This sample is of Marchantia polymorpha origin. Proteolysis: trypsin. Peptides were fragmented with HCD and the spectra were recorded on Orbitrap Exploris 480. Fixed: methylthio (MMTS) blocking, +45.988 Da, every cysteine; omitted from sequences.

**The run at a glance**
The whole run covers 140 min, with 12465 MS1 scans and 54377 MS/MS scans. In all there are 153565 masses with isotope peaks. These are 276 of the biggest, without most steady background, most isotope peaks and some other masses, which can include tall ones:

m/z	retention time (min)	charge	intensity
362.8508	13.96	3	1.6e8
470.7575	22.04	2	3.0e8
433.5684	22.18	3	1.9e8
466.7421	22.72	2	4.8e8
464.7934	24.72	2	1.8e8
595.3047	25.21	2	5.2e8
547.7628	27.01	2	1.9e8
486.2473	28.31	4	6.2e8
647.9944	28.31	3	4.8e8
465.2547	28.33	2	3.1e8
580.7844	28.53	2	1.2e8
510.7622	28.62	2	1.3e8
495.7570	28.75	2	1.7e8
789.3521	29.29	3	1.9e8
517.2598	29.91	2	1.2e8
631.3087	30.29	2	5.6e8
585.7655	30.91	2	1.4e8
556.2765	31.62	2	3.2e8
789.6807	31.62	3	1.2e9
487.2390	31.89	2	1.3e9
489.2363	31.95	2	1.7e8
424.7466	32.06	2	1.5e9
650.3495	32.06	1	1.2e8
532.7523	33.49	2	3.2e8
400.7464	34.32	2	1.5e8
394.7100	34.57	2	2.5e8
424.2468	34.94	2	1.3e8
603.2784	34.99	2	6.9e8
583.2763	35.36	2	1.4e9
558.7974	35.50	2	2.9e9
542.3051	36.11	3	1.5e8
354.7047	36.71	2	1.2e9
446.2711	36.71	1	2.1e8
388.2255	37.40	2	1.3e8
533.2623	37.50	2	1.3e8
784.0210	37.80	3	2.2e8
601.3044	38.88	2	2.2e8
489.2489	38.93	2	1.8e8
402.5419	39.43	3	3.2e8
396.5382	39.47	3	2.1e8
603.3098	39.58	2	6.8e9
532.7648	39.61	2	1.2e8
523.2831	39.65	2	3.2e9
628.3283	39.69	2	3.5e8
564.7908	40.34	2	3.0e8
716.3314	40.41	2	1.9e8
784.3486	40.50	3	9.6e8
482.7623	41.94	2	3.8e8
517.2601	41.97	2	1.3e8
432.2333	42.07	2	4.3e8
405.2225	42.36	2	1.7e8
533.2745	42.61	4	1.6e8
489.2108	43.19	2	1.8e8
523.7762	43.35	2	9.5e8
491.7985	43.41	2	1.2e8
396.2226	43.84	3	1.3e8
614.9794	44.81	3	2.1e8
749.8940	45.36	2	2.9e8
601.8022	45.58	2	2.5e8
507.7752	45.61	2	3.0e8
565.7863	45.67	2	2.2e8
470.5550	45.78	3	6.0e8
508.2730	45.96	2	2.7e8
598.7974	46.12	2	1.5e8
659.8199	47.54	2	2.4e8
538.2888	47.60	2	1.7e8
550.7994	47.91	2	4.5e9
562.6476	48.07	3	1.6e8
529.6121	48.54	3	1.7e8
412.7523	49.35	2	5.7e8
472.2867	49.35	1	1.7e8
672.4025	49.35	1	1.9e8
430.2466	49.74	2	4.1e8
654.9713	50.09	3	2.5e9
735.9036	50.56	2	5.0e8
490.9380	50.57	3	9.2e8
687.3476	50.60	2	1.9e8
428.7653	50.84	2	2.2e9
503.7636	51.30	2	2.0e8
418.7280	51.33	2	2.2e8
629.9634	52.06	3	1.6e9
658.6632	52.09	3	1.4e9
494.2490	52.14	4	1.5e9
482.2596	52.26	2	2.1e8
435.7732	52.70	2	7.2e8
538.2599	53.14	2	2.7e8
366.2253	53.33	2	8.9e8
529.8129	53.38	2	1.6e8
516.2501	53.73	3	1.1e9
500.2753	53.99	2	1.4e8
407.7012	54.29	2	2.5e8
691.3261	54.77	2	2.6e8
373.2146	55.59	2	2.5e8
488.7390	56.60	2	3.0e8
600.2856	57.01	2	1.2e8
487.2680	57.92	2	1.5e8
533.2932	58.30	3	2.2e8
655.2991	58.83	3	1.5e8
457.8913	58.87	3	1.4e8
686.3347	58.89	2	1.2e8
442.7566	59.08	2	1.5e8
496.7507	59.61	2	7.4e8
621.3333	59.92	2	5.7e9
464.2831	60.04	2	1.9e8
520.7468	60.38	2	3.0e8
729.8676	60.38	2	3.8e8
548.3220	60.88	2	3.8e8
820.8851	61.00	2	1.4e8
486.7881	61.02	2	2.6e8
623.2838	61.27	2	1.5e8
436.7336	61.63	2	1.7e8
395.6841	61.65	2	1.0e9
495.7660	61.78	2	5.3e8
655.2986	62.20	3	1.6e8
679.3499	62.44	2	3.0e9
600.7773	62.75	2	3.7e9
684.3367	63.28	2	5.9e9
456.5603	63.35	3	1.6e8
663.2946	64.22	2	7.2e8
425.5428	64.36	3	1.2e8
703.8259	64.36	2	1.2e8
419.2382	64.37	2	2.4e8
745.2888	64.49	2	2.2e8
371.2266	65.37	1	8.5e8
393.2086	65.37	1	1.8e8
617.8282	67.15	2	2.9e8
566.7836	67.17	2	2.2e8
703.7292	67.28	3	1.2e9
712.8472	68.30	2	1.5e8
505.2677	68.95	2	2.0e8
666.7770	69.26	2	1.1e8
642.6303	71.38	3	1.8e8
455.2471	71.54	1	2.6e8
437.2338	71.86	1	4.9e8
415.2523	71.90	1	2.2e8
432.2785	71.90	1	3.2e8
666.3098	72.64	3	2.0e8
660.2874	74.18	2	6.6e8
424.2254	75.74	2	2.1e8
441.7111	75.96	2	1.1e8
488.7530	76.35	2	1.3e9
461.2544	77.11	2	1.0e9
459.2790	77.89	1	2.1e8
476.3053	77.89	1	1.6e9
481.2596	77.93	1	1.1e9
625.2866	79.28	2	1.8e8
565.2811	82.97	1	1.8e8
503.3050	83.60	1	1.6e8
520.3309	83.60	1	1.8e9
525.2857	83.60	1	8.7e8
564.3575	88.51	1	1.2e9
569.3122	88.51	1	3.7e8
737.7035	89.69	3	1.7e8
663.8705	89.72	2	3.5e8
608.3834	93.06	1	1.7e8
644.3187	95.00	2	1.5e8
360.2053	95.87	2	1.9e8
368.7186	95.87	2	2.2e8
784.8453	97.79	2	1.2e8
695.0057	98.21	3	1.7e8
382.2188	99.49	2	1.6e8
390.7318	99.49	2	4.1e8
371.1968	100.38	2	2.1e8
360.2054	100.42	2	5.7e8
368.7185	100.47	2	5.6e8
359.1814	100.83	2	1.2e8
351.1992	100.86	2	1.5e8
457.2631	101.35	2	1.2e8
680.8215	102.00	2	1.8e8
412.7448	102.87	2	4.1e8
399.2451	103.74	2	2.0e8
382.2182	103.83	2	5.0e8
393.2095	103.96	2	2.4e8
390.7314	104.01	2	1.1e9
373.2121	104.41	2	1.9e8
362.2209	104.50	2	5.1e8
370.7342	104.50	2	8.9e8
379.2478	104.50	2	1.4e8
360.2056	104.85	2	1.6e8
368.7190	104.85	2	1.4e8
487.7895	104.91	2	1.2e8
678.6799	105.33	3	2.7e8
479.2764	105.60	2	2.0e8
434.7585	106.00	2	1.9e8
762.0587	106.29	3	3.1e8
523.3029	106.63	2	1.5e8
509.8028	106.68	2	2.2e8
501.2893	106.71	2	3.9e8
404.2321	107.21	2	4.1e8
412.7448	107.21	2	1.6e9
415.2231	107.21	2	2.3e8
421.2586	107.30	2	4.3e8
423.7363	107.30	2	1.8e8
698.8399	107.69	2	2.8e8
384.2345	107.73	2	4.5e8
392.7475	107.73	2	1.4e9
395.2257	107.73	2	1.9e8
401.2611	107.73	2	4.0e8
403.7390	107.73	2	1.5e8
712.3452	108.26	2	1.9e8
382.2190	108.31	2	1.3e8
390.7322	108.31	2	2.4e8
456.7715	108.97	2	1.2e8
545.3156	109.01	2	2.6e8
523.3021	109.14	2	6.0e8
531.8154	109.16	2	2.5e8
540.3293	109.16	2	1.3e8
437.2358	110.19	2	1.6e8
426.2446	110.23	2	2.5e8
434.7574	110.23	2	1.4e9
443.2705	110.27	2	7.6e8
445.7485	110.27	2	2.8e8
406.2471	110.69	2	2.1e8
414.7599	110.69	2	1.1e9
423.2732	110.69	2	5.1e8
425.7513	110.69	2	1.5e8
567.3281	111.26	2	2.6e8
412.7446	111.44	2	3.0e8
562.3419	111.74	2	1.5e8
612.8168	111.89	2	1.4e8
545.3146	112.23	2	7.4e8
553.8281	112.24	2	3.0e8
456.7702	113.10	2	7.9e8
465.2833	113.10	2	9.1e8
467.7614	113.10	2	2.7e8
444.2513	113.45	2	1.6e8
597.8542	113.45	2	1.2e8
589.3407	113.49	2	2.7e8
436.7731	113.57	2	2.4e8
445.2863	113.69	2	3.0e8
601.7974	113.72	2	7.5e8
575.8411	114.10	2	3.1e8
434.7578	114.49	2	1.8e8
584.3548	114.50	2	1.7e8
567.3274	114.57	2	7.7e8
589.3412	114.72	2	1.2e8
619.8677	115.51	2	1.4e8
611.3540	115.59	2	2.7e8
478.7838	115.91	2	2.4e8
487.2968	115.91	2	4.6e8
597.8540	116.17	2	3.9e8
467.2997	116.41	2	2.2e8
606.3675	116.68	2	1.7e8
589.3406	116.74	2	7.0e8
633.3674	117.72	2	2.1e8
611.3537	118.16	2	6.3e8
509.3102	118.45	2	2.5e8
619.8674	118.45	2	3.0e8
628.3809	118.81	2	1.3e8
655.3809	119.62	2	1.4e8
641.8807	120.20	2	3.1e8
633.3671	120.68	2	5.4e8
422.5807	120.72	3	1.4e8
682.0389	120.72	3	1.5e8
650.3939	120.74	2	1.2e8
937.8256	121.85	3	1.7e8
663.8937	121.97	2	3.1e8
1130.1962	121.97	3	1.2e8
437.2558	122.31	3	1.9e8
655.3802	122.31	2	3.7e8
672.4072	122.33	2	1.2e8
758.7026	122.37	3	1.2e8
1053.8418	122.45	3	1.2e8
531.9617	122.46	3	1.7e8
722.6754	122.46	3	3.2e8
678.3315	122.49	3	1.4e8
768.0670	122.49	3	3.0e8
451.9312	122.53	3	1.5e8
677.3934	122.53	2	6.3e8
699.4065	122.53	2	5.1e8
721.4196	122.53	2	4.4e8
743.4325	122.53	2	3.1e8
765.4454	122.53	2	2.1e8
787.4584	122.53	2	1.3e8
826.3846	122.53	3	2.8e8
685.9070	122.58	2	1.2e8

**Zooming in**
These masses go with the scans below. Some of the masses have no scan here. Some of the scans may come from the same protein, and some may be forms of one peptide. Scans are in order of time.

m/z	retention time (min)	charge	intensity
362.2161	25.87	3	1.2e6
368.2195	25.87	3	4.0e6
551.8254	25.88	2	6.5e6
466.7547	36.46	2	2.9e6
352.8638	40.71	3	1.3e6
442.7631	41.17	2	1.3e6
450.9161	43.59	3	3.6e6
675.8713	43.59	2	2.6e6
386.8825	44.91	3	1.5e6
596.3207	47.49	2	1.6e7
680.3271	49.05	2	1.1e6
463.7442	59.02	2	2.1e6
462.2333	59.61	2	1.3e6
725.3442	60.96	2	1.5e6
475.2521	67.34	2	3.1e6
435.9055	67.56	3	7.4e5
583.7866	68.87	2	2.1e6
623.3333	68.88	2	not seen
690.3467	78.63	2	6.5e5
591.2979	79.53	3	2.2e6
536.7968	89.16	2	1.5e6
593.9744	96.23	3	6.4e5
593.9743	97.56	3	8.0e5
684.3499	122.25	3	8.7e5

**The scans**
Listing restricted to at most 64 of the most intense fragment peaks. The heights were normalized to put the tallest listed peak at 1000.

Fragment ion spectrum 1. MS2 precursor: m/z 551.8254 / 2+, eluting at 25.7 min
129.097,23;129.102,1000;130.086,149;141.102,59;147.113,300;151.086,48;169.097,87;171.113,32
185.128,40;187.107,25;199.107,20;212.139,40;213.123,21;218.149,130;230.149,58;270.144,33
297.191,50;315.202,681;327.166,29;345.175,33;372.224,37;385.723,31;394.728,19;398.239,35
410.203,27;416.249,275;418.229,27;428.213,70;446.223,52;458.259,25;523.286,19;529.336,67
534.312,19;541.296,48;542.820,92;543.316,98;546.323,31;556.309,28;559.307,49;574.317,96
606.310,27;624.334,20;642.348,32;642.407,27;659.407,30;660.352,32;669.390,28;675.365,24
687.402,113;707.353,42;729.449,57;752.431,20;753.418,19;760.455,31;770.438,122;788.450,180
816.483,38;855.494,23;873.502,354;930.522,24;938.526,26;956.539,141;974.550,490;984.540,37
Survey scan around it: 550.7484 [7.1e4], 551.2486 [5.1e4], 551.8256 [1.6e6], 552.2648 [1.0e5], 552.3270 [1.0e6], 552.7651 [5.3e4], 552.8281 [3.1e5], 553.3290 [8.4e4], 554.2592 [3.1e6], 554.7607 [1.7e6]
Potential peptides:
1) KTGSSLITPAK (99%)
Source protein: Nop domain-containing protein (AXG93_3105s1200, A0A176WKQ4)
Annotated peaks: y1-H2O = 129.102; y3 = 315.202; y10 = 974.550; y9 = 873.502; y1 = 147.113; y4 = 416.249; b8 = 788.450; y1-NH3 = 130.086; b10 = 956.539; y2 = 218.149; b8-H2O = 770.438; b7 = 687.402; parent-NH3++ = 543.316; b6 = 574.317; parent-H2O++ = 542.820; int PA = 169.097; y5 = 529.336; int PA-CO = 141.102; b2 = 230.149; y7 = 729.449; y3-H2O = 297.191; b2-H2O = 212.139; y8 = 816.483; y4-H2O = 398.239; b3-NH3 = 270.144; int GSSL = 345.175; int TP-CO = 171.113; a8 = 760.455; b8-H2O++ = 385.723; a6 = 546.323; a7 = 659.407; b7-H2O = 669.390; b6-H2O = 556.309; b10-H2O = 938.526; y9-H2O = 855.494; b2-NH3 = 213.123; int TP = 199.107; b8++ = 394.728

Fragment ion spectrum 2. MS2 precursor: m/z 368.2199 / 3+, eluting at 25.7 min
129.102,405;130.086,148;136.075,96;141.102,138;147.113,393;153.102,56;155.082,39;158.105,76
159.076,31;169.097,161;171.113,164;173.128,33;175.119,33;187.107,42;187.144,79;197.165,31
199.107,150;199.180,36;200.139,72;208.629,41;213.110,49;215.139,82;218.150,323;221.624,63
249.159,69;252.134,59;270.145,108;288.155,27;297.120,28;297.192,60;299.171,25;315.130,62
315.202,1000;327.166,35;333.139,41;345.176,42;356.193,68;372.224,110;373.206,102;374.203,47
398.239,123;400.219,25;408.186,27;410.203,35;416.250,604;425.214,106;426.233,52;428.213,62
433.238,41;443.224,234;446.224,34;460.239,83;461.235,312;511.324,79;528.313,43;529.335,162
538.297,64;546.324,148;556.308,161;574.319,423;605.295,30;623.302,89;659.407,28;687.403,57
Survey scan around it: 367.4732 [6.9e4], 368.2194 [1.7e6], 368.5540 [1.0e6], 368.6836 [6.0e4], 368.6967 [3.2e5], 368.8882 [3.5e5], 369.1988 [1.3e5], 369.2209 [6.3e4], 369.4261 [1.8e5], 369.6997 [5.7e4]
Same neutral mass as scan 1, at another charge and at about the same time. The peaks in common include that scan's b6, b7, y1, y2, y3, y4 and y5.
Potential peptides:
1) KTGSSLITPAK (99%)
Source protein: Nop domain-containing protein (AXG93_3105s1200, A0A176WKQ4)
Annotated peaks: y3 = 315.202; y4 = 416.250; b6 = 574.319; y1-H2O = 129.102; y1 = 147.113; y2 = 218.150; b5 = 461.235; b5-H2O = 443.224; int TP-CO = 171.113; y5 = 529.335; b6-H2O = 556.308; int PA = 169.097; int TP = 199.107; a6 = 546.324; y1-NH3 = 130.086; int PA-CO = 141.102; y4-H2O = 398.239; b3-NH3 = 270.145; int IT = 215.139; int IT-CO = 187.144; y5-H2O = 511.324; y3++ = 158.105; y2-H2O = 200.139; b4-H2O = 356.193; y3-H2O = 297.192; b7 = 687.403; b4 = 374.203; int GSSL = 345.176; int TGSS = 333.139; y4++ = 208.629; a5 = 433.238; int TG = 159.076; a7 = 659.407; int SSL = 288.155

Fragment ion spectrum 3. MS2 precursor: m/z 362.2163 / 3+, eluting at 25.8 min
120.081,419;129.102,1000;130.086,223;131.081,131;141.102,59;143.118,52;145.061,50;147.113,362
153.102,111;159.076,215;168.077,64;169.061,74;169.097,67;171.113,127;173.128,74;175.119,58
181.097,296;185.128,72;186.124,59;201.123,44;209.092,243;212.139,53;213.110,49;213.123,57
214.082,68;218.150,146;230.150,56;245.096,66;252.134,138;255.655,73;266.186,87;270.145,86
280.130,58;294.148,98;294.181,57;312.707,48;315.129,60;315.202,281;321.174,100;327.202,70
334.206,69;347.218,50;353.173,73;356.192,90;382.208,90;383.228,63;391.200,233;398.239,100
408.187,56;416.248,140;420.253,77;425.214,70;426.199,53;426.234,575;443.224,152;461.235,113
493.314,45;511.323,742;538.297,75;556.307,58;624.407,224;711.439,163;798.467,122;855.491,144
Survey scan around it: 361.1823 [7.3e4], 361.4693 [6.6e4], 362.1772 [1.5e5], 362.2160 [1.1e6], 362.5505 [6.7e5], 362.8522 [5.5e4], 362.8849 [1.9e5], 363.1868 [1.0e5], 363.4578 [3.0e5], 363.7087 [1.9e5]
Relative to scan 1, this peptide measures about 18.01 Da lighter. Recurring here: that scan's b2, y1, y2 and y3. Moved by the same mass: that scan's y4 to 398.239, y5 to 511.323, y7 to 711.439, y8 to 798.467, y9 to 855.491.
Potential peptides:
1) KTGSSLIT[Dehydrated]PAK (55%)
2) KTGSS[Dehydrated]LITPAK (10%)
3) another sequence or form (35%)
Source protein: Nop domain-containing protein (AXG93_3105s1200, A0A176WKQ4), if the peptide is right
Annotated peaks for the leading candidate: y1-H2O = 129.102; y5 = 511.323; y1 = 147.113; y3 = 315.202; y6 = 624.407; y1-NH3 = 130.086; y7 = 711.439; b5-H2O = 443.224; y2 = 218.150; y9 = 855.491; int T[Dehydrated]PA = 252.134; y8 = 798.467; b5 = 461.235; y4 = 398.239; b4-H2O = 356.192; b3-NH3 = 270.145; b6-H2O = 556.307; int IT[Dehydrated]P = 294.181; b2-NH3 = 213.123; b2 = 230.150; b2-H2O = 212.139; y7-H2O++ = 347.218; y6++ = 312.707; y5-H2O = 493.314; y2-NH3 = 201.123

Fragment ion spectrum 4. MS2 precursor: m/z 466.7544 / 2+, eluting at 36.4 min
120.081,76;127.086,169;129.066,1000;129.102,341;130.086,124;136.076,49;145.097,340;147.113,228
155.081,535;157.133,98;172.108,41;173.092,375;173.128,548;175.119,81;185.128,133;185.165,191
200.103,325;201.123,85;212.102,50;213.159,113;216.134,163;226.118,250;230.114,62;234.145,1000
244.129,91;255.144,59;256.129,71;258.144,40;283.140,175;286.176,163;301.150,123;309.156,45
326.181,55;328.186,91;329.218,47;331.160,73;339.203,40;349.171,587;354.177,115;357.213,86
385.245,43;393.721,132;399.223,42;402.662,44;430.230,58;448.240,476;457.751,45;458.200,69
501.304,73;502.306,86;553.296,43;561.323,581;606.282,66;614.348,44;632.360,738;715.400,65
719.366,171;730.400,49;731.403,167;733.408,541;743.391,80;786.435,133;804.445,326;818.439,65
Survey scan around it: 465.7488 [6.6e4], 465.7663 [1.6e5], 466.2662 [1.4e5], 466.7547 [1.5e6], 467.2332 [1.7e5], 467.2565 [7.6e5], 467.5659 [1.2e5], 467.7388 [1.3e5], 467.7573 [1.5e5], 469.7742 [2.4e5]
Potential peptides:
1) GAATALVDSK (99%)
Source protein: Nop domain-containing protein (AXG93_3105s1200, A0A176WKQ4)
Annotated peaks: y2 = 234.145; b2 = 129.066; y6 = 632.360; y3 = 349.171; y5 = 561.323; y7 = 733.408; int AT-H2O = 155.081; y4 = 448.240; int AT = 173.092; y1-H2O = 129.102; int AT-CO = 145.097; y8 = 804.445; b3 = 200.103; int AAT-H2O = 226.118; y1 = 147.113; int LV-CO = 185.165; b4-H2O = 283.140; y2-H2O = 216.134; int TAL = 286.176; int AL = 185.128; y8-H2O = 786.435; y8-H2O++ = 393.721; y1-NH3 = 130.086; b4 = 301.150; b5-H2O = 354.177; int LV = 213.159; int AL-CO = 157.133; int LVD = 328.186; int AAT = 244.129; int ATAL = 357.213; y3-H2O = 331.160; y7-H2O = 715.400; y4-H2O = 430.230; parent-H2O++ = 457.751; y6-H2O = 614.348; int TALV = 385.245; int ALVD = 399.223; a3 = 172.108

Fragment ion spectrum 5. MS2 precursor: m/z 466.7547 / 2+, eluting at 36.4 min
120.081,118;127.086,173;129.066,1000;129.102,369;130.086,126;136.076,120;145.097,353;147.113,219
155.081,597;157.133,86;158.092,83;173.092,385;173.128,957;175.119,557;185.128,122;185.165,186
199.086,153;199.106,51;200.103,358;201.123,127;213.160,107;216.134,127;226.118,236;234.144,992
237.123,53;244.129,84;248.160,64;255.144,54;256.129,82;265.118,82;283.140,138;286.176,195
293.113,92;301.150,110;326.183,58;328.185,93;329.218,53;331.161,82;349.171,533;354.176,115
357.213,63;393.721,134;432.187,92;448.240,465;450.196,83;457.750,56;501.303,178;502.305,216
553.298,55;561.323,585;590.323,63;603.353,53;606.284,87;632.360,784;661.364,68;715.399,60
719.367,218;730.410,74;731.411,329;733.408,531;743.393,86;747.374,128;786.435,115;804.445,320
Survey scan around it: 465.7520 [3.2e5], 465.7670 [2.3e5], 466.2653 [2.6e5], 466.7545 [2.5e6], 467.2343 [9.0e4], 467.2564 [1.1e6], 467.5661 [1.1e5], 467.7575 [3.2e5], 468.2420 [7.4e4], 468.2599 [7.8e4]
The same precursor as scan 4 and at about the same time. The peaks in common include scan 4's y1, y2, y3, y4, y5, y6, y7 and y8.
Potential peptides:
1) GAATALVDSK (99%)
Source protein: Nop domain-containing protein (AXG93_3105s1200, A0A176WKQ4)
Annotated peaks: b2 = 129.066; y2 = 234.144; y6 = 632.360; int AT-H2O = 155.081; y5 = 561.323; y3 = 349.171; y7 = 733.408; y4 = 448.240; int AT = 173.092; y1-H2O = 129.102; b3 = 200.103; int AT-CO = 145.097; y8 = 804.445; int AAT-H2O = 226.118; y1 = 147.113; int TAL = 286.176; int LV-CO = 185.165; b4-H2O = 283.140; y8-H2O++ = 393.721; y2-H2O = 216.134; y1-NH3 = 130.086; int AL = 185.128; b5-H2O = 354.176; y8-H2O = 786.435; b4 = 301.150; int LV = 213.160; int LVD = 328.185; int AL-CO = 157.133; int AAT = 244.129; y3-H2O = 331.161; int ATAL = 357.213; y7-H2O = 715.399; parent-H2O++ = 457.750

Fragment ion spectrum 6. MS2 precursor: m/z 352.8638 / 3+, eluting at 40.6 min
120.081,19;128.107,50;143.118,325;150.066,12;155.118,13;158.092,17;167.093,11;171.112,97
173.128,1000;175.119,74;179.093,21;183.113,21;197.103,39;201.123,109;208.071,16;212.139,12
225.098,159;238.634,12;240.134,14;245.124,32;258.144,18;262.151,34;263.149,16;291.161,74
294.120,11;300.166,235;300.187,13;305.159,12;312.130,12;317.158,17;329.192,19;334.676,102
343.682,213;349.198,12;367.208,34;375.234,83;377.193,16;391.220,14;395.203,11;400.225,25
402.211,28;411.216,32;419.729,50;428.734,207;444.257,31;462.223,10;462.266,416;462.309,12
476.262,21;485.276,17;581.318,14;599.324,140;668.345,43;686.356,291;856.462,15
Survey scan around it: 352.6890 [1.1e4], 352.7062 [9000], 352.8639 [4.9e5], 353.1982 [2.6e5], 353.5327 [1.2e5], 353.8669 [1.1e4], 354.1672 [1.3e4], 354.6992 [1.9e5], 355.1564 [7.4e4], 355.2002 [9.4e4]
Potential peptides:
1) SLGLSHSLSR (99%)
Source protein: Nop domain-containing protein (AXG93_3105s1200, A0A176WKQ4)
Annotated peaks: a2 = 173.128; y4 = 462.266; int LG-CO = 143.118; y6 = 686.356; y5++ = 300.166; y6++ = 343.682; y8++ = 428.734; int SH = 225.098; y5 = 599.324; b2 = 201.123; y6-H2O++ = 334.676; int LG = 171.112; y3 = 375.234; y5-H2O++ = 291.161; y1 = 175.119; y8-H2O++ = 419.729; y6-H2O = 668.345; int SH-CO = 197.103; y2 = 262.151; y2-NH3 = 245.124; y4-H2O = 444.257; y7++ = 400.225; b2-H2O = 183.113; b3 = 258.144; y9++ = 485.276; y1-NH3 = 158.092; y8 = 856.462; y5-H2O = 581.318; b3-H2O = 240.134; y7-H2O++ = 391.220; int SHS = 312.130; int SHS-H2O = 294.120; int GLSH = 395.203

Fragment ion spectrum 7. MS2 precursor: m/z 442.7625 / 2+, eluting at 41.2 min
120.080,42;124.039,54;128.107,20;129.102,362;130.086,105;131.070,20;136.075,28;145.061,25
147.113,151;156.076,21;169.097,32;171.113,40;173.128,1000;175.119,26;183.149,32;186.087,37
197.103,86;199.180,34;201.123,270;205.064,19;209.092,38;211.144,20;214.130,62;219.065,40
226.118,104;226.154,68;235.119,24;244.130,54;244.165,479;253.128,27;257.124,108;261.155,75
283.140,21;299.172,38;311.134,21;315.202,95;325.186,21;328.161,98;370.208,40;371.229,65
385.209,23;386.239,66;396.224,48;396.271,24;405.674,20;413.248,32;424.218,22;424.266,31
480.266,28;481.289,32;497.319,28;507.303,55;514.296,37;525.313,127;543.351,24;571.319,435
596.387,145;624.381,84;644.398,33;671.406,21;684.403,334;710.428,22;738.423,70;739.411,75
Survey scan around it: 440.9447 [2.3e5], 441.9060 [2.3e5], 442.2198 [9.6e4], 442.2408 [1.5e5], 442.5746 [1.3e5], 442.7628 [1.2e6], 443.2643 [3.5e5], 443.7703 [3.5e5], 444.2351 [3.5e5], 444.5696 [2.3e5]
Potential peptides:
1) SLIGQAAPK (99%)
Source protein: Nop domain-containing protein (AXG93_3105s1200, A0A176WKQ4)
Annotated peaks: a2 = 173.128; y2 = 244.165; y6 = 571.319; y1-H2O = 129.102; y7 = 684.403; b2 = 201.123; y1 = 147.113; int GQA = 257.124; y1-NH3 = 130.086; int GQAA = 328.161; y3 = 315.202; y2-H2O = 226.154; y4 = 386.239; b4 = 371.229; int IGQA = 370.208; int IG = 171.113; int IGQ = 299.172; y5 = 514.296; int GQ = 186.087; int AP = 169.097

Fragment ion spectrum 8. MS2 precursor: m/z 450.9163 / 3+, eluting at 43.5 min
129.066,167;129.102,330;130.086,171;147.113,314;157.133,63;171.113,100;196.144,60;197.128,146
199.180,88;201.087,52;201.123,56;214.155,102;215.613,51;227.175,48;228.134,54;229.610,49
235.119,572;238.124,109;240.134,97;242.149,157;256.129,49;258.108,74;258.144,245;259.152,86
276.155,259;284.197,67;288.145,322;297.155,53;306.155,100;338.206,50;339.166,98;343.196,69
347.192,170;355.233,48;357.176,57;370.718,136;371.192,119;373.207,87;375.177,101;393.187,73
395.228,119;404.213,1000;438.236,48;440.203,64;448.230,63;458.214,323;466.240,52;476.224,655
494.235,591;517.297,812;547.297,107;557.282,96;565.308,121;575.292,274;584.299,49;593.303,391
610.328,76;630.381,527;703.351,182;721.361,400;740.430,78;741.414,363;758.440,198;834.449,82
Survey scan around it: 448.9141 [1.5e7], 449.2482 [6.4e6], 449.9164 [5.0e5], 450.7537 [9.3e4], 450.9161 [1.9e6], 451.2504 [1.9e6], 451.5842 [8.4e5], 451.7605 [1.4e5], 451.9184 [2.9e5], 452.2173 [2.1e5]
Potential peptides:
1) HPASTVQILGAEK (99%)
Source protein: Nop domain-containing protein (AXG93_3105s1200, A0A176WKQ4)
Annotated peaks: y4 = 404.213; y5 = 517.297; b5-H2O = 476.224; b5 = 494.235; b2 = 235.119; y6 = 630.381; b7 = 721.361; b6 = 593.303; y7-NH3 = 741.414; y1-H2O = 129.102; b3-H2O = 288.145; y1 = 147.113; b6-H2O = 575.292; y2 = 276.155; y2-H2O = 258.144; y7 = 758.440; b7-H2O = 703.351; y1-NH3 = 130.086; y3 = 347.192; int GA = 129.066; int QI = 242.149; y7-H2O++ = 370.718; a6 = 565.308; int LGAE = 371.192; int QI-CO = 214.155; b4-H2O = 375.177; int LG = 171.113; b3 = 306.155; int IL-CO = 199.180; y5++ = 259.152; b8 = 834.449; y7-H2O = 740.430; int GAE = 258.108; b4 = 393.187; int ILG = 284.197; int PAST = 357.176; int TV = 201.123; int VQ = 228.134; b6++ = 297.155; a5 = 466.240; int AE = 201.087; int PAS = 256.129; int PASTVQ = 584.299; int QIL = 355.233; int IL = 227.175

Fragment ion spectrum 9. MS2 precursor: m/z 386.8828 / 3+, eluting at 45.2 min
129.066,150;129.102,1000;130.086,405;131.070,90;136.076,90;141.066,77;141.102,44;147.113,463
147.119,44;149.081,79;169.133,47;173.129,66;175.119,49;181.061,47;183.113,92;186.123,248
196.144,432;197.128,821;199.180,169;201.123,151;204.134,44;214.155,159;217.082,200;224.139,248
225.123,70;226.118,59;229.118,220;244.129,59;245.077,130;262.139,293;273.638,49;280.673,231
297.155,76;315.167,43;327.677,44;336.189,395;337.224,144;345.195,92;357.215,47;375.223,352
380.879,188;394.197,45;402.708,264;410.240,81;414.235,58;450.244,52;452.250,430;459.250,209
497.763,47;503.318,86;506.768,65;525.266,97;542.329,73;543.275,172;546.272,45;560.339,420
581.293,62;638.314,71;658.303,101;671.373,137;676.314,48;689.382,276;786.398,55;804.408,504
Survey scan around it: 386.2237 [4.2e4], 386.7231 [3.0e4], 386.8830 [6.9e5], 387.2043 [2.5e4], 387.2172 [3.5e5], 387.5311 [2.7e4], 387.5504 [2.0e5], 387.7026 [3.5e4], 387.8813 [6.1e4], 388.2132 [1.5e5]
Potential peptides:
1) QLLDEGKLDK (99%)
Source protein: Nop domain-containing protein (AXG93_3105s1200, A0A176WKQ4)
Annotated peaks: y1-H2O = 129.102; y7 = 804.408; y1 = 147.113; b4-H2O = 452.250; y5 = 560.339; y1-NH3 = 130.086; y6-H2O++ = 336.189; y3 = 375.223; y2 = 262.139; y6 = 689.382; y7++ = 402.708; int GK = 186.123; b2-H2O = 224.139; y5++ = 280.673; int LD = 229.118; y8++ = 459.250; int DE-CO = 217.082; parent-H2O+++ = 380.879; a2 = 214.155; int LD-CO = 201.123; b3-H2O = 337.224; y6-H2O = 671.373; int DE = 245.077; y6++ = 345.195; y4 = 503.318; int EGK-H2O = 297.155; y5-H2O = 542.329; b6-H2O = 638.314; b2-NH3 = 225.123; b9++ = 506.768; b5-H2O = 581.293; y2-H2O = 244.129; int GKLD = 414.235; y7-H2O = 786.398; y8-H2O++ = 450.244; y3-H2O = 357.215; b9-H2O++ = 497.763; y7-NH3++ = 394.197; int EGK = 315.167

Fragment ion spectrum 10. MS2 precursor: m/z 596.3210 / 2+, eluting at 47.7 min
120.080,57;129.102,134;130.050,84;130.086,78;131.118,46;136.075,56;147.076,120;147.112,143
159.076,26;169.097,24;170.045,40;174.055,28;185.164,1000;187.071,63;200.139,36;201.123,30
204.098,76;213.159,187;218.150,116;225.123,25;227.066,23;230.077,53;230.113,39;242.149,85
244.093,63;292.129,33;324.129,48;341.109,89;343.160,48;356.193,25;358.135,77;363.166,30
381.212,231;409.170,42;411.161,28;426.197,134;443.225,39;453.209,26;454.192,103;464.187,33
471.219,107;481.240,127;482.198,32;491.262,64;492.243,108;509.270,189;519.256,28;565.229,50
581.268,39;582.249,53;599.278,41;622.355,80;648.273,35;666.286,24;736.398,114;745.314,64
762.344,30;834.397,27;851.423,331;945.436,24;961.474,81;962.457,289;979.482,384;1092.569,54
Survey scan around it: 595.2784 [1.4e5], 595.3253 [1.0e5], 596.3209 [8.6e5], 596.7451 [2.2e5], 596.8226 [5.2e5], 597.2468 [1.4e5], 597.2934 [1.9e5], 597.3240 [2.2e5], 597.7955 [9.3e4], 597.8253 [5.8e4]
Potential peptides:
1) VIQDNIQYAK (99%)
Source protein: Nop domain-containing protein (AXG93_3105s1200, A0A176WKQ4)
Annotated peaks: a2 = 185.164; y8 = 979.482; y7 = 851.423; y8-NH3 = 962.457; y3 = 381.212; y4 = 509.270; b2 = 213.159; y1 = 147.112; y1-H2O = 129.102; y8-H2O++ = 481.240; y2 = 218.150; y6 = 736.398; y4-NH3 = 492.243; int IQDN = 471.219; int IQ = 242.149; y8-H2O = 961.474; y5 = 622.355; y1-NH3 = 130.086; int QDN = 358.135; y4-H2O = 491.262; int QD = 244.093; Y immonium = 136.075; y9 = 1092.569; int DN = 230.077; int DNI = 343.160; y2-H2O = 200.139; int QY = 292.129; y2-NH3 = 201.123; int QYA = 363.166; int NIQY = 519.256; y7-NH3 = 834.397; int NIQ = 356.193

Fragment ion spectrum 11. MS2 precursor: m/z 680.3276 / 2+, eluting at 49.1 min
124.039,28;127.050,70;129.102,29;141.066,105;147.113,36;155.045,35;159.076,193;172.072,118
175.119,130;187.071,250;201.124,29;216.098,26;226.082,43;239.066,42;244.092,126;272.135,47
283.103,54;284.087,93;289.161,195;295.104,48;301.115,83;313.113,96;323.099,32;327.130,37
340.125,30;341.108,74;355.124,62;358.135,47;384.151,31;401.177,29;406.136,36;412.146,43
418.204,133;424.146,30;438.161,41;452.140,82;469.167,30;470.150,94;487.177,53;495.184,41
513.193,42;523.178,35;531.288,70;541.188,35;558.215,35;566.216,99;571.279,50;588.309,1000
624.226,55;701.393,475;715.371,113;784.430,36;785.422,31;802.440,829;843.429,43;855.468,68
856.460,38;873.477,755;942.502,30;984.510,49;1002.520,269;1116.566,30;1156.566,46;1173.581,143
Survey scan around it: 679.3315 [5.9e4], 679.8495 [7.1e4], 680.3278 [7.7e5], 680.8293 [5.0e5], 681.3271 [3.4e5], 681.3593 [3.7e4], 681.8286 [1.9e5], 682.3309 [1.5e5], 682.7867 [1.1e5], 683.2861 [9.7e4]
Potential peptides:
1) GEGNEATIGLENR (99%)
Source protein: Nop domain-containing protein (AXG93_3105s1200, A0A176WKQ4)
Annotated peaks: y5 = 588.309; y7 = 802.440; y8 = 873.477; y6 = 701.393; y9 = 1002.520; b2 = 187.071; y2 = 289.161; a2 = 159.076; y11 = 1173.581; y3 = 418.204; y1 = 175.119; b3 = 244.092; int GN = 172.072; b5-NH3 = 470.150; int EGN = 301.115; b4-NH3 = 341.108; y4 = 531.288; y8-H2O = 855.468; int EGN-H2O = 283.103; b5 = 487.177; y5-NH3 = 571.279; y9-H2O = 984.510; y2-NH3 = 272.135; b4 = 358.135; y11-NH3 = 1156.566; b3-H2O = 226.082; y7-H2O = 784.430; b6-NH3 = 541.188; b6 = 558.215; y10 = 1116.566; b5-H2O = 469.167; b4-H2O = 340.125; y3-NH3 = 401.177; a3 = 216.098

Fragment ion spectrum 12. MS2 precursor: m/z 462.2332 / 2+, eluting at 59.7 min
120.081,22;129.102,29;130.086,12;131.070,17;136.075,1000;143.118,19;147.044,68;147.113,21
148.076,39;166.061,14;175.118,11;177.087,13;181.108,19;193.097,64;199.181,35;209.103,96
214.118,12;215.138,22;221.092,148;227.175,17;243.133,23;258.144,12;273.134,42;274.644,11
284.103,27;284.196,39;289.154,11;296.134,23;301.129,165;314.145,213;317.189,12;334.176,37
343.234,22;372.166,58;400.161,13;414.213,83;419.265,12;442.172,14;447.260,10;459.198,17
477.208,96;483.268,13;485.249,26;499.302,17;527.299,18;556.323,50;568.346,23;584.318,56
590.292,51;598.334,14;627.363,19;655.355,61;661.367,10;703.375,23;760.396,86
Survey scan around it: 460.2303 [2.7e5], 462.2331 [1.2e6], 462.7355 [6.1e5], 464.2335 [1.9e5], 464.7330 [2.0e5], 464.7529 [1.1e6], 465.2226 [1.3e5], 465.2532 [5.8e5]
Potential peptides:
1) YGLIYHAS (99%)
Source protein: Nop domain-containing protein (AXG93_3105s1200, A0A176WKQ4)
Annotated peaks: Y immonium = 136.075; y3 = 314.145; int YH = 301.129; b2 = 221.092; int HA = 209.103; y4 = 477.208; y7 = 760.396; int IYH = 414.213; a2 = 193.097; int YHA = 372.166; y5 = 590.292; int YH-CO = 273.134; int GLI = 284.196; b3 = 334.176; int LI-CO = 199.181; int IYHA = 485.249; y3-H2O = 296.134; y6 = 703.375; int HA-CO = 181.108; int LIYH = 527.299; int LI = 227.175; y4-H2O = 459.198; y2 = 177.087; a4 = 419.265; b4 = 447.260

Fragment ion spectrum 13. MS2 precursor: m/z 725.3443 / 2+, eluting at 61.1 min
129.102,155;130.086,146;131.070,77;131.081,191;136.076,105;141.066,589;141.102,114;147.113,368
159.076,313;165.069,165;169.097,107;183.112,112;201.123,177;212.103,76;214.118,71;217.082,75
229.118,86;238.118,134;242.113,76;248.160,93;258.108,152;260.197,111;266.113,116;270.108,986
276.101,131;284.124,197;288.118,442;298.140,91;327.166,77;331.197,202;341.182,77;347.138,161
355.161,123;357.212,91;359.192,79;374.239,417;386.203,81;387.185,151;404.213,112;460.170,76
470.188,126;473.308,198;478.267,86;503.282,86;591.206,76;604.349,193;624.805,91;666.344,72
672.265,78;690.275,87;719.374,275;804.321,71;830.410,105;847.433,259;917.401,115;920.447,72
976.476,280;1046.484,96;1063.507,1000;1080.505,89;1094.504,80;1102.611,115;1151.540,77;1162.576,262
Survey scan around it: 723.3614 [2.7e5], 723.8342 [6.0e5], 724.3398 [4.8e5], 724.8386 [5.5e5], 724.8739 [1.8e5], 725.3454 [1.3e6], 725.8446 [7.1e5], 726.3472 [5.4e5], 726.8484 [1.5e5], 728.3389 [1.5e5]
Potential peptides:
1) GTEVSEQDMVNIK (99%)
Source protein: Nop domain-containing protein (AXG93_3105s1200, A0A176WKQ4)
Annotated peaks: y9 = 1063.507; b3-H2O = 270.108; b2-H2O = 141.066; b3 = 288.118; y3 = 374.239; y1 = 147.113; b2 = 159.076; y8 = 976.476; y6 = 719.374; y10 = 1162.576; y7 = 847.433; y4 = 473.308; y5 = 604.349; a2 = 131.081; int EV-CO = 201.123; y1-H2O = 129.102; int EQ = 258.108; b4 = 387.185; y1-NH3 = 130.086; y2 = 260.197; y7-NH3 = 830.410; y9-NH3 = 1046.484; y3-NH3 = 357.212; int EV = 229.118; a4 = 359.192; int SE = 217.082; int VN = 214.118

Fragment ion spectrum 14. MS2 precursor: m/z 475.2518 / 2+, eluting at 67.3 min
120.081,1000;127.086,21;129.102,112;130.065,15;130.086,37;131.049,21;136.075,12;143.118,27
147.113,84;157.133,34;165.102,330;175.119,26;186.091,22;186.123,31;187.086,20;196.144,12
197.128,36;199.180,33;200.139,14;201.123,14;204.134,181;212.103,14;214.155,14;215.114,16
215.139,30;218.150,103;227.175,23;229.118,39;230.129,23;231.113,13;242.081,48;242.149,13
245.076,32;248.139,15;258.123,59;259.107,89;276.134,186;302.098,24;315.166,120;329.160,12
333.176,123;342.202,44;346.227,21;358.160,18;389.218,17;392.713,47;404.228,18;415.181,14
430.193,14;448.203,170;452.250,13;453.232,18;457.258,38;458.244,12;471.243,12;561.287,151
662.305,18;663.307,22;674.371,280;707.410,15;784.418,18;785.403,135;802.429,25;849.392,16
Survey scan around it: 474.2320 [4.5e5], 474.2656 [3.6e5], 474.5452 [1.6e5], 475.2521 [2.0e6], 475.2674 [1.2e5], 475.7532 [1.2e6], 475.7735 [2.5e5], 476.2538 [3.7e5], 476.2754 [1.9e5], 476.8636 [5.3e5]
Potential peptides:
1) FQLLDEGK (99%)
Source protein: Nop domain-containing protein (AXG93_3105s1200, A0A176WKQ4)
Annotated peaks: F immonium = 120.081; y6 = 674.371; b2 = 276.134; y2 = 204.134; y4 = 448.203; y5 = 561.287; y7-NH3 = 785.403; y3 = 333.176; y3-H2O = 315.166; y1-H2O = 129.102; b2-NH3 = 259.107; y1 = 147.113; b2-H2O = 258.123; y7-H2O++ = 392.713; int LLD = 342.202; int LD = 229.118; y1-NH3 = 130.086; int LL-CO = 199.180; int DE = 245.076; y2-H2O = 186.123; y7 = 802.429; int DEG = 302.098; int LL = 227.175; int LDE = 358.160; y7-H2O = 784.418; b3 = 389.218; a2 = 248.139; int QL-CO = 214.155; y4-H2O = 430.193; int LDEG = 415.181; int LD-CO = 201.123; int QL = 242.149; int LLDE = 471.243

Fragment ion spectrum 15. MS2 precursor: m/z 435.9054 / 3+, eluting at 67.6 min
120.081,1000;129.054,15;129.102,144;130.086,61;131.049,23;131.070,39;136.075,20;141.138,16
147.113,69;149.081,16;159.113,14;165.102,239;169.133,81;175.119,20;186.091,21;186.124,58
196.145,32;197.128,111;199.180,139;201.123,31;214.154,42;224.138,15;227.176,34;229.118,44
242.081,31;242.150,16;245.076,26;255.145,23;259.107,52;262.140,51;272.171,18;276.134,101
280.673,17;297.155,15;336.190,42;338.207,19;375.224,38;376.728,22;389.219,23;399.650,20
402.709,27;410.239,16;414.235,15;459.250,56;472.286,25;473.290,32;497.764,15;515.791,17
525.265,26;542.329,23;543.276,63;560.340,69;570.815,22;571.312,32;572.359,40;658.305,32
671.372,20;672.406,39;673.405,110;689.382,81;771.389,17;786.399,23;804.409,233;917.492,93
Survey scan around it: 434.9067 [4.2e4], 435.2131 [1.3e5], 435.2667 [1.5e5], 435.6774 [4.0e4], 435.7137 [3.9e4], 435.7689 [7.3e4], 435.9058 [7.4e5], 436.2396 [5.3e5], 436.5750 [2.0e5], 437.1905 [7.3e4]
Relative to scan 9, this peptide measures about 147.07 Da heavier. Recurring here: scan 9's y2, y3, y5, y5++, y6, y7, y7++ and y8++.
Potential peptides:
1) FQLLDEGKLDK (99%)
Source protein: Nop domain-containing protein (AXG93_3105s1200, A0A176WKQ4)
Annotated peaks: F immonium = 120.081; y7 = 804.409; y1-H2O = 129.102; int LL-CO = 199.180; b2 = 276.134; y8 = 917.492; y6 = 689.382; y1 = 147.113; y5 = 560.340; y1-NH3 = 130.086; int GK = 186.124; y8++ = 459.250; b2-NH3 = 259.107; y2 = 262.140; int LD = 229.118; y6-H2O++ = 336.190; int QL-CO = 214.154; y3 = 375.224; int LL = 227.176; y10-NH3++ = 571.312; int LD-CO = 201.123; y7++ = 402.709; int DE = 245.076; y7-H2O = 786.399; b3 = 389.219; y5-H2O = 542.329; y10-H2O++ = 570.815; y6-H2O = 671.372; y5++ = 280.673; y9++ = 515.791; int QL = 242.150; int GKLD = 414.235

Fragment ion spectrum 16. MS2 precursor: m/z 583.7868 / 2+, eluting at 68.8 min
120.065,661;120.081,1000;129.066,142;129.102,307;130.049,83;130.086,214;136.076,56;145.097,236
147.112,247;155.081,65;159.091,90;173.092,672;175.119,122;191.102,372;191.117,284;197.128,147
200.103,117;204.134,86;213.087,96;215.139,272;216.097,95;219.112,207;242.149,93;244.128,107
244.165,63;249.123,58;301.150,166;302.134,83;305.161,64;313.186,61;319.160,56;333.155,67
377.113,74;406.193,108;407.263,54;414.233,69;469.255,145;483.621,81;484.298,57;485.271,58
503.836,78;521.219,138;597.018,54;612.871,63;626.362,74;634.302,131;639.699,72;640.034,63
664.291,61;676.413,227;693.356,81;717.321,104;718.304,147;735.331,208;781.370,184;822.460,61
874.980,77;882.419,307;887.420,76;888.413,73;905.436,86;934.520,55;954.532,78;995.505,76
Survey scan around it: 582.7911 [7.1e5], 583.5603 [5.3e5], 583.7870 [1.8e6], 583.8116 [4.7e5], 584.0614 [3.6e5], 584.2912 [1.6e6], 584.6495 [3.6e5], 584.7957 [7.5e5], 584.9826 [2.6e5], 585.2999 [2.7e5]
Potential peptides:
1) FANTTEALGAAT (99%)
Source protein: Nop domain-containing protein (AXG93_3105s1200, A0A176WKQ4)
Annotated peaks: F immonium = 120.081; y2-H2O = 173.092; y1 = 120.065; y2 = 191.102; a2 = 191.117; b7 = 735.331; b2 = 219.112; y4-H2O = 301.150; b7-NH3 = 718.304; int GA = 129.066; int GAA = 200.103; y3-H2O = 244.128; b7-H2O = 717.321; int NT = 216.097; int ALG = 242.149; b9 = 905.436; int TEA = 302.134; b9-H2O = 887.420; b9-NH3 = 888.413; y5-H2O = 414.233; b3 = 333.155; a3 = 305.161; b6 = 664.291; int ALGA = 313.186; y6-H2O = 485.271; y4 = 319.160

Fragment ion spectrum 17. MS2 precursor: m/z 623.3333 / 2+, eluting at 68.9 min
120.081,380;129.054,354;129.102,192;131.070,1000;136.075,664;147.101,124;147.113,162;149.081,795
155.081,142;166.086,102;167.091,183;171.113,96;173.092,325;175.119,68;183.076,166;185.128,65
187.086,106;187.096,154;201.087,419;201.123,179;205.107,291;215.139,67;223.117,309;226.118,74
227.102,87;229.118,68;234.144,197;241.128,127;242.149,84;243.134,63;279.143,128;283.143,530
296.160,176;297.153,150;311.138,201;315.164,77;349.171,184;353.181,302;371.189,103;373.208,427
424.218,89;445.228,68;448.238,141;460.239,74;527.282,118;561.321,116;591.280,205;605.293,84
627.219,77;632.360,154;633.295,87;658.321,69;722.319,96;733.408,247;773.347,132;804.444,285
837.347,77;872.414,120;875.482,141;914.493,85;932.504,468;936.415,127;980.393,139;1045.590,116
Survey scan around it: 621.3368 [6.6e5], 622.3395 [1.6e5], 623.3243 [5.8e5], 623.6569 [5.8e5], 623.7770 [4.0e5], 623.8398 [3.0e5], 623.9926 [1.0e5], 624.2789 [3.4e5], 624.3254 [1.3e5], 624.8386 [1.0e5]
Relative to scan 5, this peptide measures about 313.16 Da heavier. The peaks in common include scan 5's y1, y2, y3, y4, y5, y6, y7 and y8.
Potential peptides:
1) EALGAATALVDSK (90%)
Source protein: Nop domain-containing protein (AXG93_3105s1200, A0A176WKQ4)
Annotated peaks: y10 = 932.504; b2 = 201.087; a2 = 173.092; b4-H2O = 353.181; y8 = 804.444; y7 = 733.408; y2 = 234.144; y1-H2O = 129.102; y3 = 349.171; b3-H2O = 296.160; b2-H2O = 183.076; y1 = 147.113; y6 = 632.360; y4 = 448.238; y9 = 875.482; y11 = 1045.590; y5 = 561.321; b4 = 371.189; b5-H2O = 424.218; y10-H2O = 914.493; int ALG = 242.149; int AATA = 315.164

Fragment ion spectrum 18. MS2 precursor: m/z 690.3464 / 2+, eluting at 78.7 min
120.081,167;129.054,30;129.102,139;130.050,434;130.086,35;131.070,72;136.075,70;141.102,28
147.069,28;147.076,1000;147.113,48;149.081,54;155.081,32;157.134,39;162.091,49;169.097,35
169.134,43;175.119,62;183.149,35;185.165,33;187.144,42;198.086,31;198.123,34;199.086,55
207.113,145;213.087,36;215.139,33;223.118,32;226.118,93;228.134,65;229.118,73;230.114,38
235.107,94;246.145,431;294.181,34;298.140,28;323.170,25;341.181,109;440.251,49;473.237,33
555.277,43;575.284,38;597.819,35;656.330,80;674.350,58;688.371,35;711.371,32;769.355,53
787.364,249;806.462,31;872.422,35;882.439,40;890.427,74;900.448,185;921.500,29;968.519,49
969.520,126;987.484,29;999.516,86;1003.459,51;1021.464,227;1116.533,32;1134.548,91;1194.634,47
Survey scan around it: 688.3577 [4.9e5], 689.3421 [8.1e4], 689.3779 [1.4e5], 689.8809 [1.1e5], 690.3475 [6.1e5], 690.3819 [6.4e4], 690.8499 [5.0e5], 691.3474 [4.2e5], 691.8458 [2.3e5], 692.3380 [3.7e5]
Potential peptides:
1) FSPDKVDTMIVQ (99%)
Source protein: Nop domain-containing protein (AXG93_3105s1200, A0A176WKQ4)
Annotated peaks: y1 = 147.076; y1-NH3 = 130.050; y2 = 246.145; b9 = 1021.464; F immonium = 120.081; a2 = 207.113; int PDK = 341.181; b2 = 235.107; b10 = 1134.548; b8 = 890.427; y2-NH3 = 229.118; y2-H2O = 228.134; b6 = 674.350; b9-H2O = 1003.459; int PDKV = 440.251; int PDKVD = 555.277; b5 = 575.284; int PD = 213.087; y4-NH3 = 473.237; b10-H2O = 1116.533

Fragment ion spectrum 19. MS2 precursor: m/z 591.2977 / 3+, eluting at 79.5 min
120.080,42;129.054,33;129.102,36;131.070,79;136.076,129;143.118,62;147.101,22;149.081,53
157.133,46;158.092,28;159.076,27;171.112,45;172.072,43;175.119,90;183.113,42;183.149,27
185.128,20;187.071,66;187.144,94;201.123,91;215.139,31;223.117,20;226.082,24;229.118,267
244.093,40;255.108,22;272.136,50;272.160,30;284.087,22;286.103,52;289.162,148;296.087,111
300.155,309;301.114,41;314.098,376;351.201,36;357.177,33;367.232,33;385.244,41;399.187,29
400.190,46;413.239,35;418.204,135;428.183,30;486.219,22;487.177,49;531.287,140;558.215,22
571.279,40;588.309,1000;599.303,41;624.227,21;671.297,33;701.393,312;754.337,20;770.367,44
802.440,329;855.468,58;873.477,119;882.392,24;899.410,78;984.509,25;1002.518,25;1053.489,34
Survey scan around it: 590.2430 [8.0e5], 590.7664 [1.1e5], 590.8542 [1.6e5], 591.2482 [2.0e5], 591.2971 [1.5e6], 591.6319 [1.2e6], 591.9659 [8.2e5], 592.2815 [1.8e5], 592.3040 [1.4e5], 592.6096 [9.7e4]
Relative to scan 11, this peptide measures about 412.23 Da heavier. Recurring here: that scan's y2, y3, y4, y5, y6, y7, y8 and y9. Moved by the same mass: that scan's b2 to 599.303 (b6 here), b4 to 770.367 (b8 here), b5 to 899.410 (b9 here).
Potential peptides:
1) LDALGEGNEATIGLENR (99%)
Source protein: Nop domain-containing protein (AXG93_3105s1200, A0A176WKQ4)
Annotated peaks: y5 = 588.309; y7 = 802.440; y6 = 701.393; b3 = 300.155; b2 = 229.118; y2 = 289.162; y4 = 531.287; y3 = 418.204; y8 = 873.477; int TI-CO = 187.144; a2 = 201.123; y1 = 175.119; b9 = 899.410; int DA = 187.071; int LG-CO = 143.118; y8-H2O = 855.468; y2-NH3 = 272.136; y3-H2O = 400.190; int AL-CO = 157.133; int LG = 171.112; b8 = 770.367; int GN = 172.072; b6 = 599.303; int EGN = 301.114; a4 = 385.244; int NE = 244.093; y5-NH3 = 571.279; y6++ = 351.201; b4 = 413.239; b11-H2O = 1053.489; int LEN = 357.177; int TI = 215.139; a3 = 272.160; y1-NH3 = 158.092; int DA-CO = 159.076; y9 = 1002.518; y9-H2O = 984.509; int NE-H2O = 226.082; int AL = 185.128

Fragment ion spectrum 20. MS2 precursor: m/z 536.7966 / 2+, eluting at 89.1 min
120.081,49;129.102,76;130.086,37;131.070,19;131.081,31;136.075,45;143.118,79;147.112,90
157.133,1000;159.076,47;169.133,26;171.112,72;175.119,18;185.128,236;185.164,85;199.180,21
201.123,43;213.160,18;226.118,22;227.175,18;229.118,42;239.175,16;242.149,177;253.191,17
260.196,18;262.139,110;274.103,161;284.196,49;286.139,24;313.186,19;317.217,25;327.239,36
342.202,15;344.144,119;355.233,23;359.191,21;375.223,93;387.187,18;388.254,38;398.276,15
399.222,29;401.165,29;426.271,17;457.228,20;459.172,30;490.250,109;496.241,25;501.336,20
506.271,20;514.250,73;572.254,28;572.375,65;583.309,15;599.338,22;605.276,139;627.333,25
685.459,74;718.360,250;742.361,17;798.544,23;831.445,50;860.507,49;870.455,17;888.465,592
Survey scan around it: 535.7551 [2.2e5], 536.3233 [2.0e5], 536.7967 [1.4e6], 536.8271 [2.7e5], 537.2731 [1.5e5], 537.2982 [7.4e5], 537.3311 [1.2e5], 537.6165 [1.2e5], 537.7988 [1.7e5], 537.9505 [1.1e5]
Potential peptides:
1) AIGLLDDLDK (99%)
Source protein: Nop domain-containing protein (AXG93_3105s1200, A0A176WKQ4)
Annotated peaks: a2 = 157.133; y8 = 888.465; y6 = 718.360; b2 = 185.128; b3 = 242.149; y5 = 605.276; int LDD = 344.144; y2 = 262.139; y4 = 490.250; y3 = 375.223; y1 = 147.112; int IG-CO = 143.118; y1-H2O = 129.102; int IG = 171.112; y7 = 831.445; int IGL = 284.196; int LD-CO = 201.123; int LD = 229.118; y1-NH3 = 130.086; a4 = 327.239; int DDLD = 459.172; int GLLD = 399.222; b4 = 355.233; int LL-CO = 199.180; int LLDD = 457.228; int LL = 227.175; y8-H2O = 870.455; int LLD = 342.202

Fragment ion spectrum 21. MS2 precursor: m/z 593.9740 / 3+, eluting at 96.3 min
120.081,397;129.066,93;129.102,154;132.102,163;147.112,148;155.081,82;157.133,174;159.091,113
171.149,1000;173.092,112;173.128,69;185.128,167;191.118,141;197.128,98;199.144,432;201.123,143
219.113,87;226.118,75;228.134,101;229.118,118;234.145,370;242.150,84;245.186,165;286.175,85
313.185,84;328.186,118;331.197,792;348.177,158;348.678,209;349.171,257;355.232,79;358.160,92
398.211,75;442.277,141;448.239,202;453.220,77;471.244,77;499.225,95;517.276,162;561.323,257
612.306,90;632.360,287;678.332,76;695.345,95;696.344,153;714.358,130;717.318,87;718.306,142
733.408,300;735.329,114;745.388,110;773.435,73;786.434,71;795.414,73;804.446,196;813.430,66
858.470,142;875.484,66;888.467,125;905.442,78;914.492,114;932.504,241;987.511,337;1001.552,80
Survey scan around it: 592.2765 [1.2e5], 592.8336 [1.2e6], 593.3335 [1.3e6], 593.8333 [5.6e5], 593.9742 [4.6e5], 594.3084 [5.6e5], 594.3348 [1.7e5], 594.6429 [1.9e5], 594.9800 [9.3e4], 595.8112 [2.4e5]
Relative to scan 17, the neutral mass is about 534.25 Da heavier. The peaks in common include that scan's y3, y4, y5, y6, y7, y8, y9 and y10. Shifted by that mass: scan 17's b2 to 735.329 (b7 here), b4 to 905.442 (b9 here).
Potential peptides:
1) FANTTEALGAATALVDSK (99%)
Source protein: Nop domain-containing protein (AXG93_3105s1200, A0A176WKQ4)
Annotated peaks: F immonium = 120.081; y2 = 234.145; y7 = 733.408; y6 = 632.360; y3 = 349.171; y5 = 561.323; y10 = 932.504; y4 = 448.239; y8 = 804.446; y1-H2O = 129.102; y1 = 147.112; b7-NH3 = 718.306; a2 = 191.118; int LVD = 328.186; b7 = 735.329; y10-H2O = 914.492; b2 = 219.113; b7-H2O = 717.318; int TAL = 286.175; int ALGA = 313.185; int ALG = 242.150; b9 = 905.442; y8-H2O = 786.434; y9 = 875.484

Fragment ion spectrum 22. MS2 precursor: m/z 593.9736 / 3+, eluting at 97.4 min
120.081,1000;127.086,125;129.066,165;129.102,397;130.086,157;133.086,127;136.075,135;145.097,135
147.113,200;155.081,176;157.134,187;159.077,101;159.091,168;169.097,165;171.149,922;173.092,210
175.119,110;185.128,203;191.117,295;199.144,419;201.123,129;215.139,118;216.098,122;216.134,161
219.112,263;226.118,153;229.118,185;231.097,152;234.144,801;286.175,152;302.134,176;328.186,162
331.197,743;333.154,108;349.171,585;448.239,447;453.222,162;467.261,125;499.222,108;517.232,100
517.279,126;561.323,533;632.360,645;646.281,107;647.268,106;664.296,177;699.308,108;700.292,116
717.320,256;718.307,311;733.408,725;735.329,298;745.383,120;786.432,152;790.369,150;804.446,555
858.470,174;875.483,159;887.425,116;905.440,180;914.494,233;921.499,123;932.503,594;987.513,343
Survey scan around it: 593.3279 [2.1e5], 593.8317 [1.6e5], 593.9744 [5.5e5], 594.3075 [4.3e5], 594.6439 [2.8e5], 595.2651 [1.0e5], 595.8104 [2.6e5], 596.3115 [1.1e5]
Same precursor as scan 21. Recurring here: that scan's y3, y4, y5, y6, y7, y8, y9 and y10.
Potential peptides:
1) FANTTEALGAATALVDSK (99%)
Source protein: Nop domain-containing protein (AXG93_3105s1200, A0A176WKQ4)
Annotated peaks: F immonium = 120.081; y2 = 234.144; y7 = 733.408; y6 = 632.360; y10 = 932.503; y3 = 349.171; y8 = 804.446; y5 = 561.323; y4 = 448.239; y1-H2O = 129.102; b7-NH3 = 718.307; b7 = 735.329; a2 = 191.117; b2 = 219.112; b7-H2O = 717.320; y10-H2O = 914.494; int AT = 173.092; int AL = 185.128; y1 = 147.113; int AL-CO = 157.134; b9 = 905.440; b6 = 664.296; int AT-H2O = 155.081; int TEA = 302.134; int GA = 129.066; int LVD = 328.186; y2-H2O = 216.134; y9 = 875.483; y1-NH3 = 130.086; int TE = 231.097; y8-H2O = 786.432; int TAL = 286.175; int AT-CO = 145.097; int NT = 216.098; b9-H2O = 887.425; b3 = 333.154; b6-H2O = 646.281; b6-NH3 = 647.268

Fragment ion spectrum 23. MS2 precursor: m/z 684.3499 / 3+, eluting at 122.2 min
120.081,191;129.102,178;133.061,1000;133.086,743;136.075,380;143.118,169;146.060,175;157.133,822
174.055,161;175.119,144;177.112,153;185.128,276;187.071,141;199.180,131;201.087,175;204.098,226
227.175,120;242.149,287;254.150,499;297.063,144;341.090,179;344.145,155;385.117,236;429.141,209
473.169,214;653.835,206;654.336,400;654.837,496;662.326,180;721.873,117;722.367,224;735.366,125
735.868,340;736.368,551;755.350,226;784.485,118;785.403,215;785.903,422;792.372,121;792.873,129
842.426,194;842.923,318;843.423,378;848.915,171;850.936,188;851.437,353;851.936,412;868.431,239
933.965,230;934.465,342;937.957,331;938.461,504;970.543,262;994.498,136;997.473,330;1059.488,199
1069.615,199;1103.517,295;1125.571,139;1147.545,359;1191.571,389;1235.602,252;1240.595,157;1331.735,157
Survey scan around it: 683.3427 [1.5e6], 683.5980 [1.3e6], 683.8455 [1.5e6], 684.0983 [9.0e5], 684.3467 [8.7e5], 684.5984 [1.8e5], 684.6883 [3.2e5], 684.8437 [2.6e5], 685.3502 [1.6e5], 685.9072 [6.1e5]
Against scan 20, the neutral mass is about 978.45 Da heavier. The peaks in common include that scan's b2 and b3. Shifted by that mass: that scan's y1 to 1125.571 (y9 here), y2 to 1240.595 (y10 here).
Potential peptides:
1) AIGLLDDLDKELNTYAMR (99%)
Source protein: Nop domain-containing protein (AXG93_3105s1200, A0A176WKQ4)
Annotated peaks: a2 = 157.133; Y immonium = 136.075; y16++ iso1 = 934.465; y8 = 997.473; b3 = 242.149; b2 = 185.128; y7 = 868.431; y16++ = 933.965; y6 = 755.350; y14++ = 848.915; y10 = 1240.595; int LDD = 344.145; y1 = 175.119; y9 = 1125.571; y13++ iso1 = 792.873; y13++ = 792.372

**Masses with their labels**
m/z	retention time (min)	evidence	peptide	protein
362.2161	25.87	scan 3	KTGSSLIT[Dehydrated]PAK (uncertain)	Nop domain-containing protein (A0A176WKQ4), if the peptide is right
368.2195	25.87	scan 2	KTGSSLITPAK	Nop domain-containing protein (A0A176WKQ4)
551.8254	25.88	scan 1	KTGSSLITPAK	Nop domain-containing protein (A0A176WKQ4)
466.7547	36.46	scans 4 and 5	GAATALVDSK	Nop domain-containing protein (A0A176WKQ4)
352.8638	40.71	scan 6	SLGLSHSLSR	Nop domain-containing protein (A0A176WKQ4)
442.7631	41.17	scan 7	SLIGQAAPK	Nop domain-containing protein (A0A176WKQ4)
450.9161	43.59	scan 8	HPASTVQILGAEK	Nop domain-containing protein (A0A176WKQ4)
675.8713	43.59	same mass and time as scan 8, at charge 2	HPASTVQILGAEK	Nop domain-containing protein (A0A176WKQ4)
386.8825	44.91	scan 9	QLLDEGKLDK	Nop domain-containing protein (A0A176WKQ4)
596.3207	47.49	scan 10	VIQDNIQYAK	Nop domain-containing protein (A0A176WKQ4)
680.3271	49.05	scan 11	GEGNEATIGLENR	Nop domain-containing protein (A0A176WKQ4)
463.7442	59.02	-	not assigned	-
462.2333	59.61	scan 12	YGLIYHAS	Nop domain-containing protein (A0A176WKQ4)
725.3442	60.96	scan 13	GTEVSEQDMVNIK	Nop domain-containing protein (A0A176WKQ4)
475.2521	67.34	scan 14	FQLLDEGK	Nop domain-containing protein (A0A176WKQ4)
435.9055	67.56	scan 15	FQLLDEGKLDK	Nop domain-containing protein (A0A176WKQ4)
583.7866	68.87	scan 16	FANTTEALGAAT	Nop domain-containing protein (A0A176WKQ4)
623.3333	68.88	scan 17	EALGAATALVDSK	Nop domain-containing protein (A0A176WKQ4)
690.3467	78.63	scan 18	FSPDKVDTMIVQ	Nop domain-containing protein (A0A176WKQ4)
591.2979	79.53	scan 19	LDALGEGNEATIGLENR	Nop domain-containing protein (A0A176WKQ4)
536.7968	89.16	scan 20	AIGLLDDLDK	Nop domain-containing protein (A0A176WKQ4)
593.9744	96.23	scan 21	FANTTEALGAATALVDSK	Nop domain-containing protein (A0A176WKQ4)
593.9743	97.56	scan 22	FANTTEALGAATALVDSK	Nop domain-containing protein (A0A176WKQ4)
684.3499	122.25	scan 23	AIGLLDDLDKELNTYAMR	Nop domain-containing protein (A0A176WKQ4)

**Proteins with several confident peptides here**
- Scans 1, 2, 4, 5, 6, 7, 8, 9, 10, 11, 12, 13, 14, 15, 16, 17, 18, 19, 20, 21, 22 and 23: 19 peptides of Nop domain-containing protein (AXG93_3105s1200, A0A176WKQ4). These scans cover residues 112-122, 148-165, 235-244, 249-278, 293-302, 339-351, 407-419, 434-449, 468-484 and 521-531 of its 634 residues. Scan 3 may belong here too.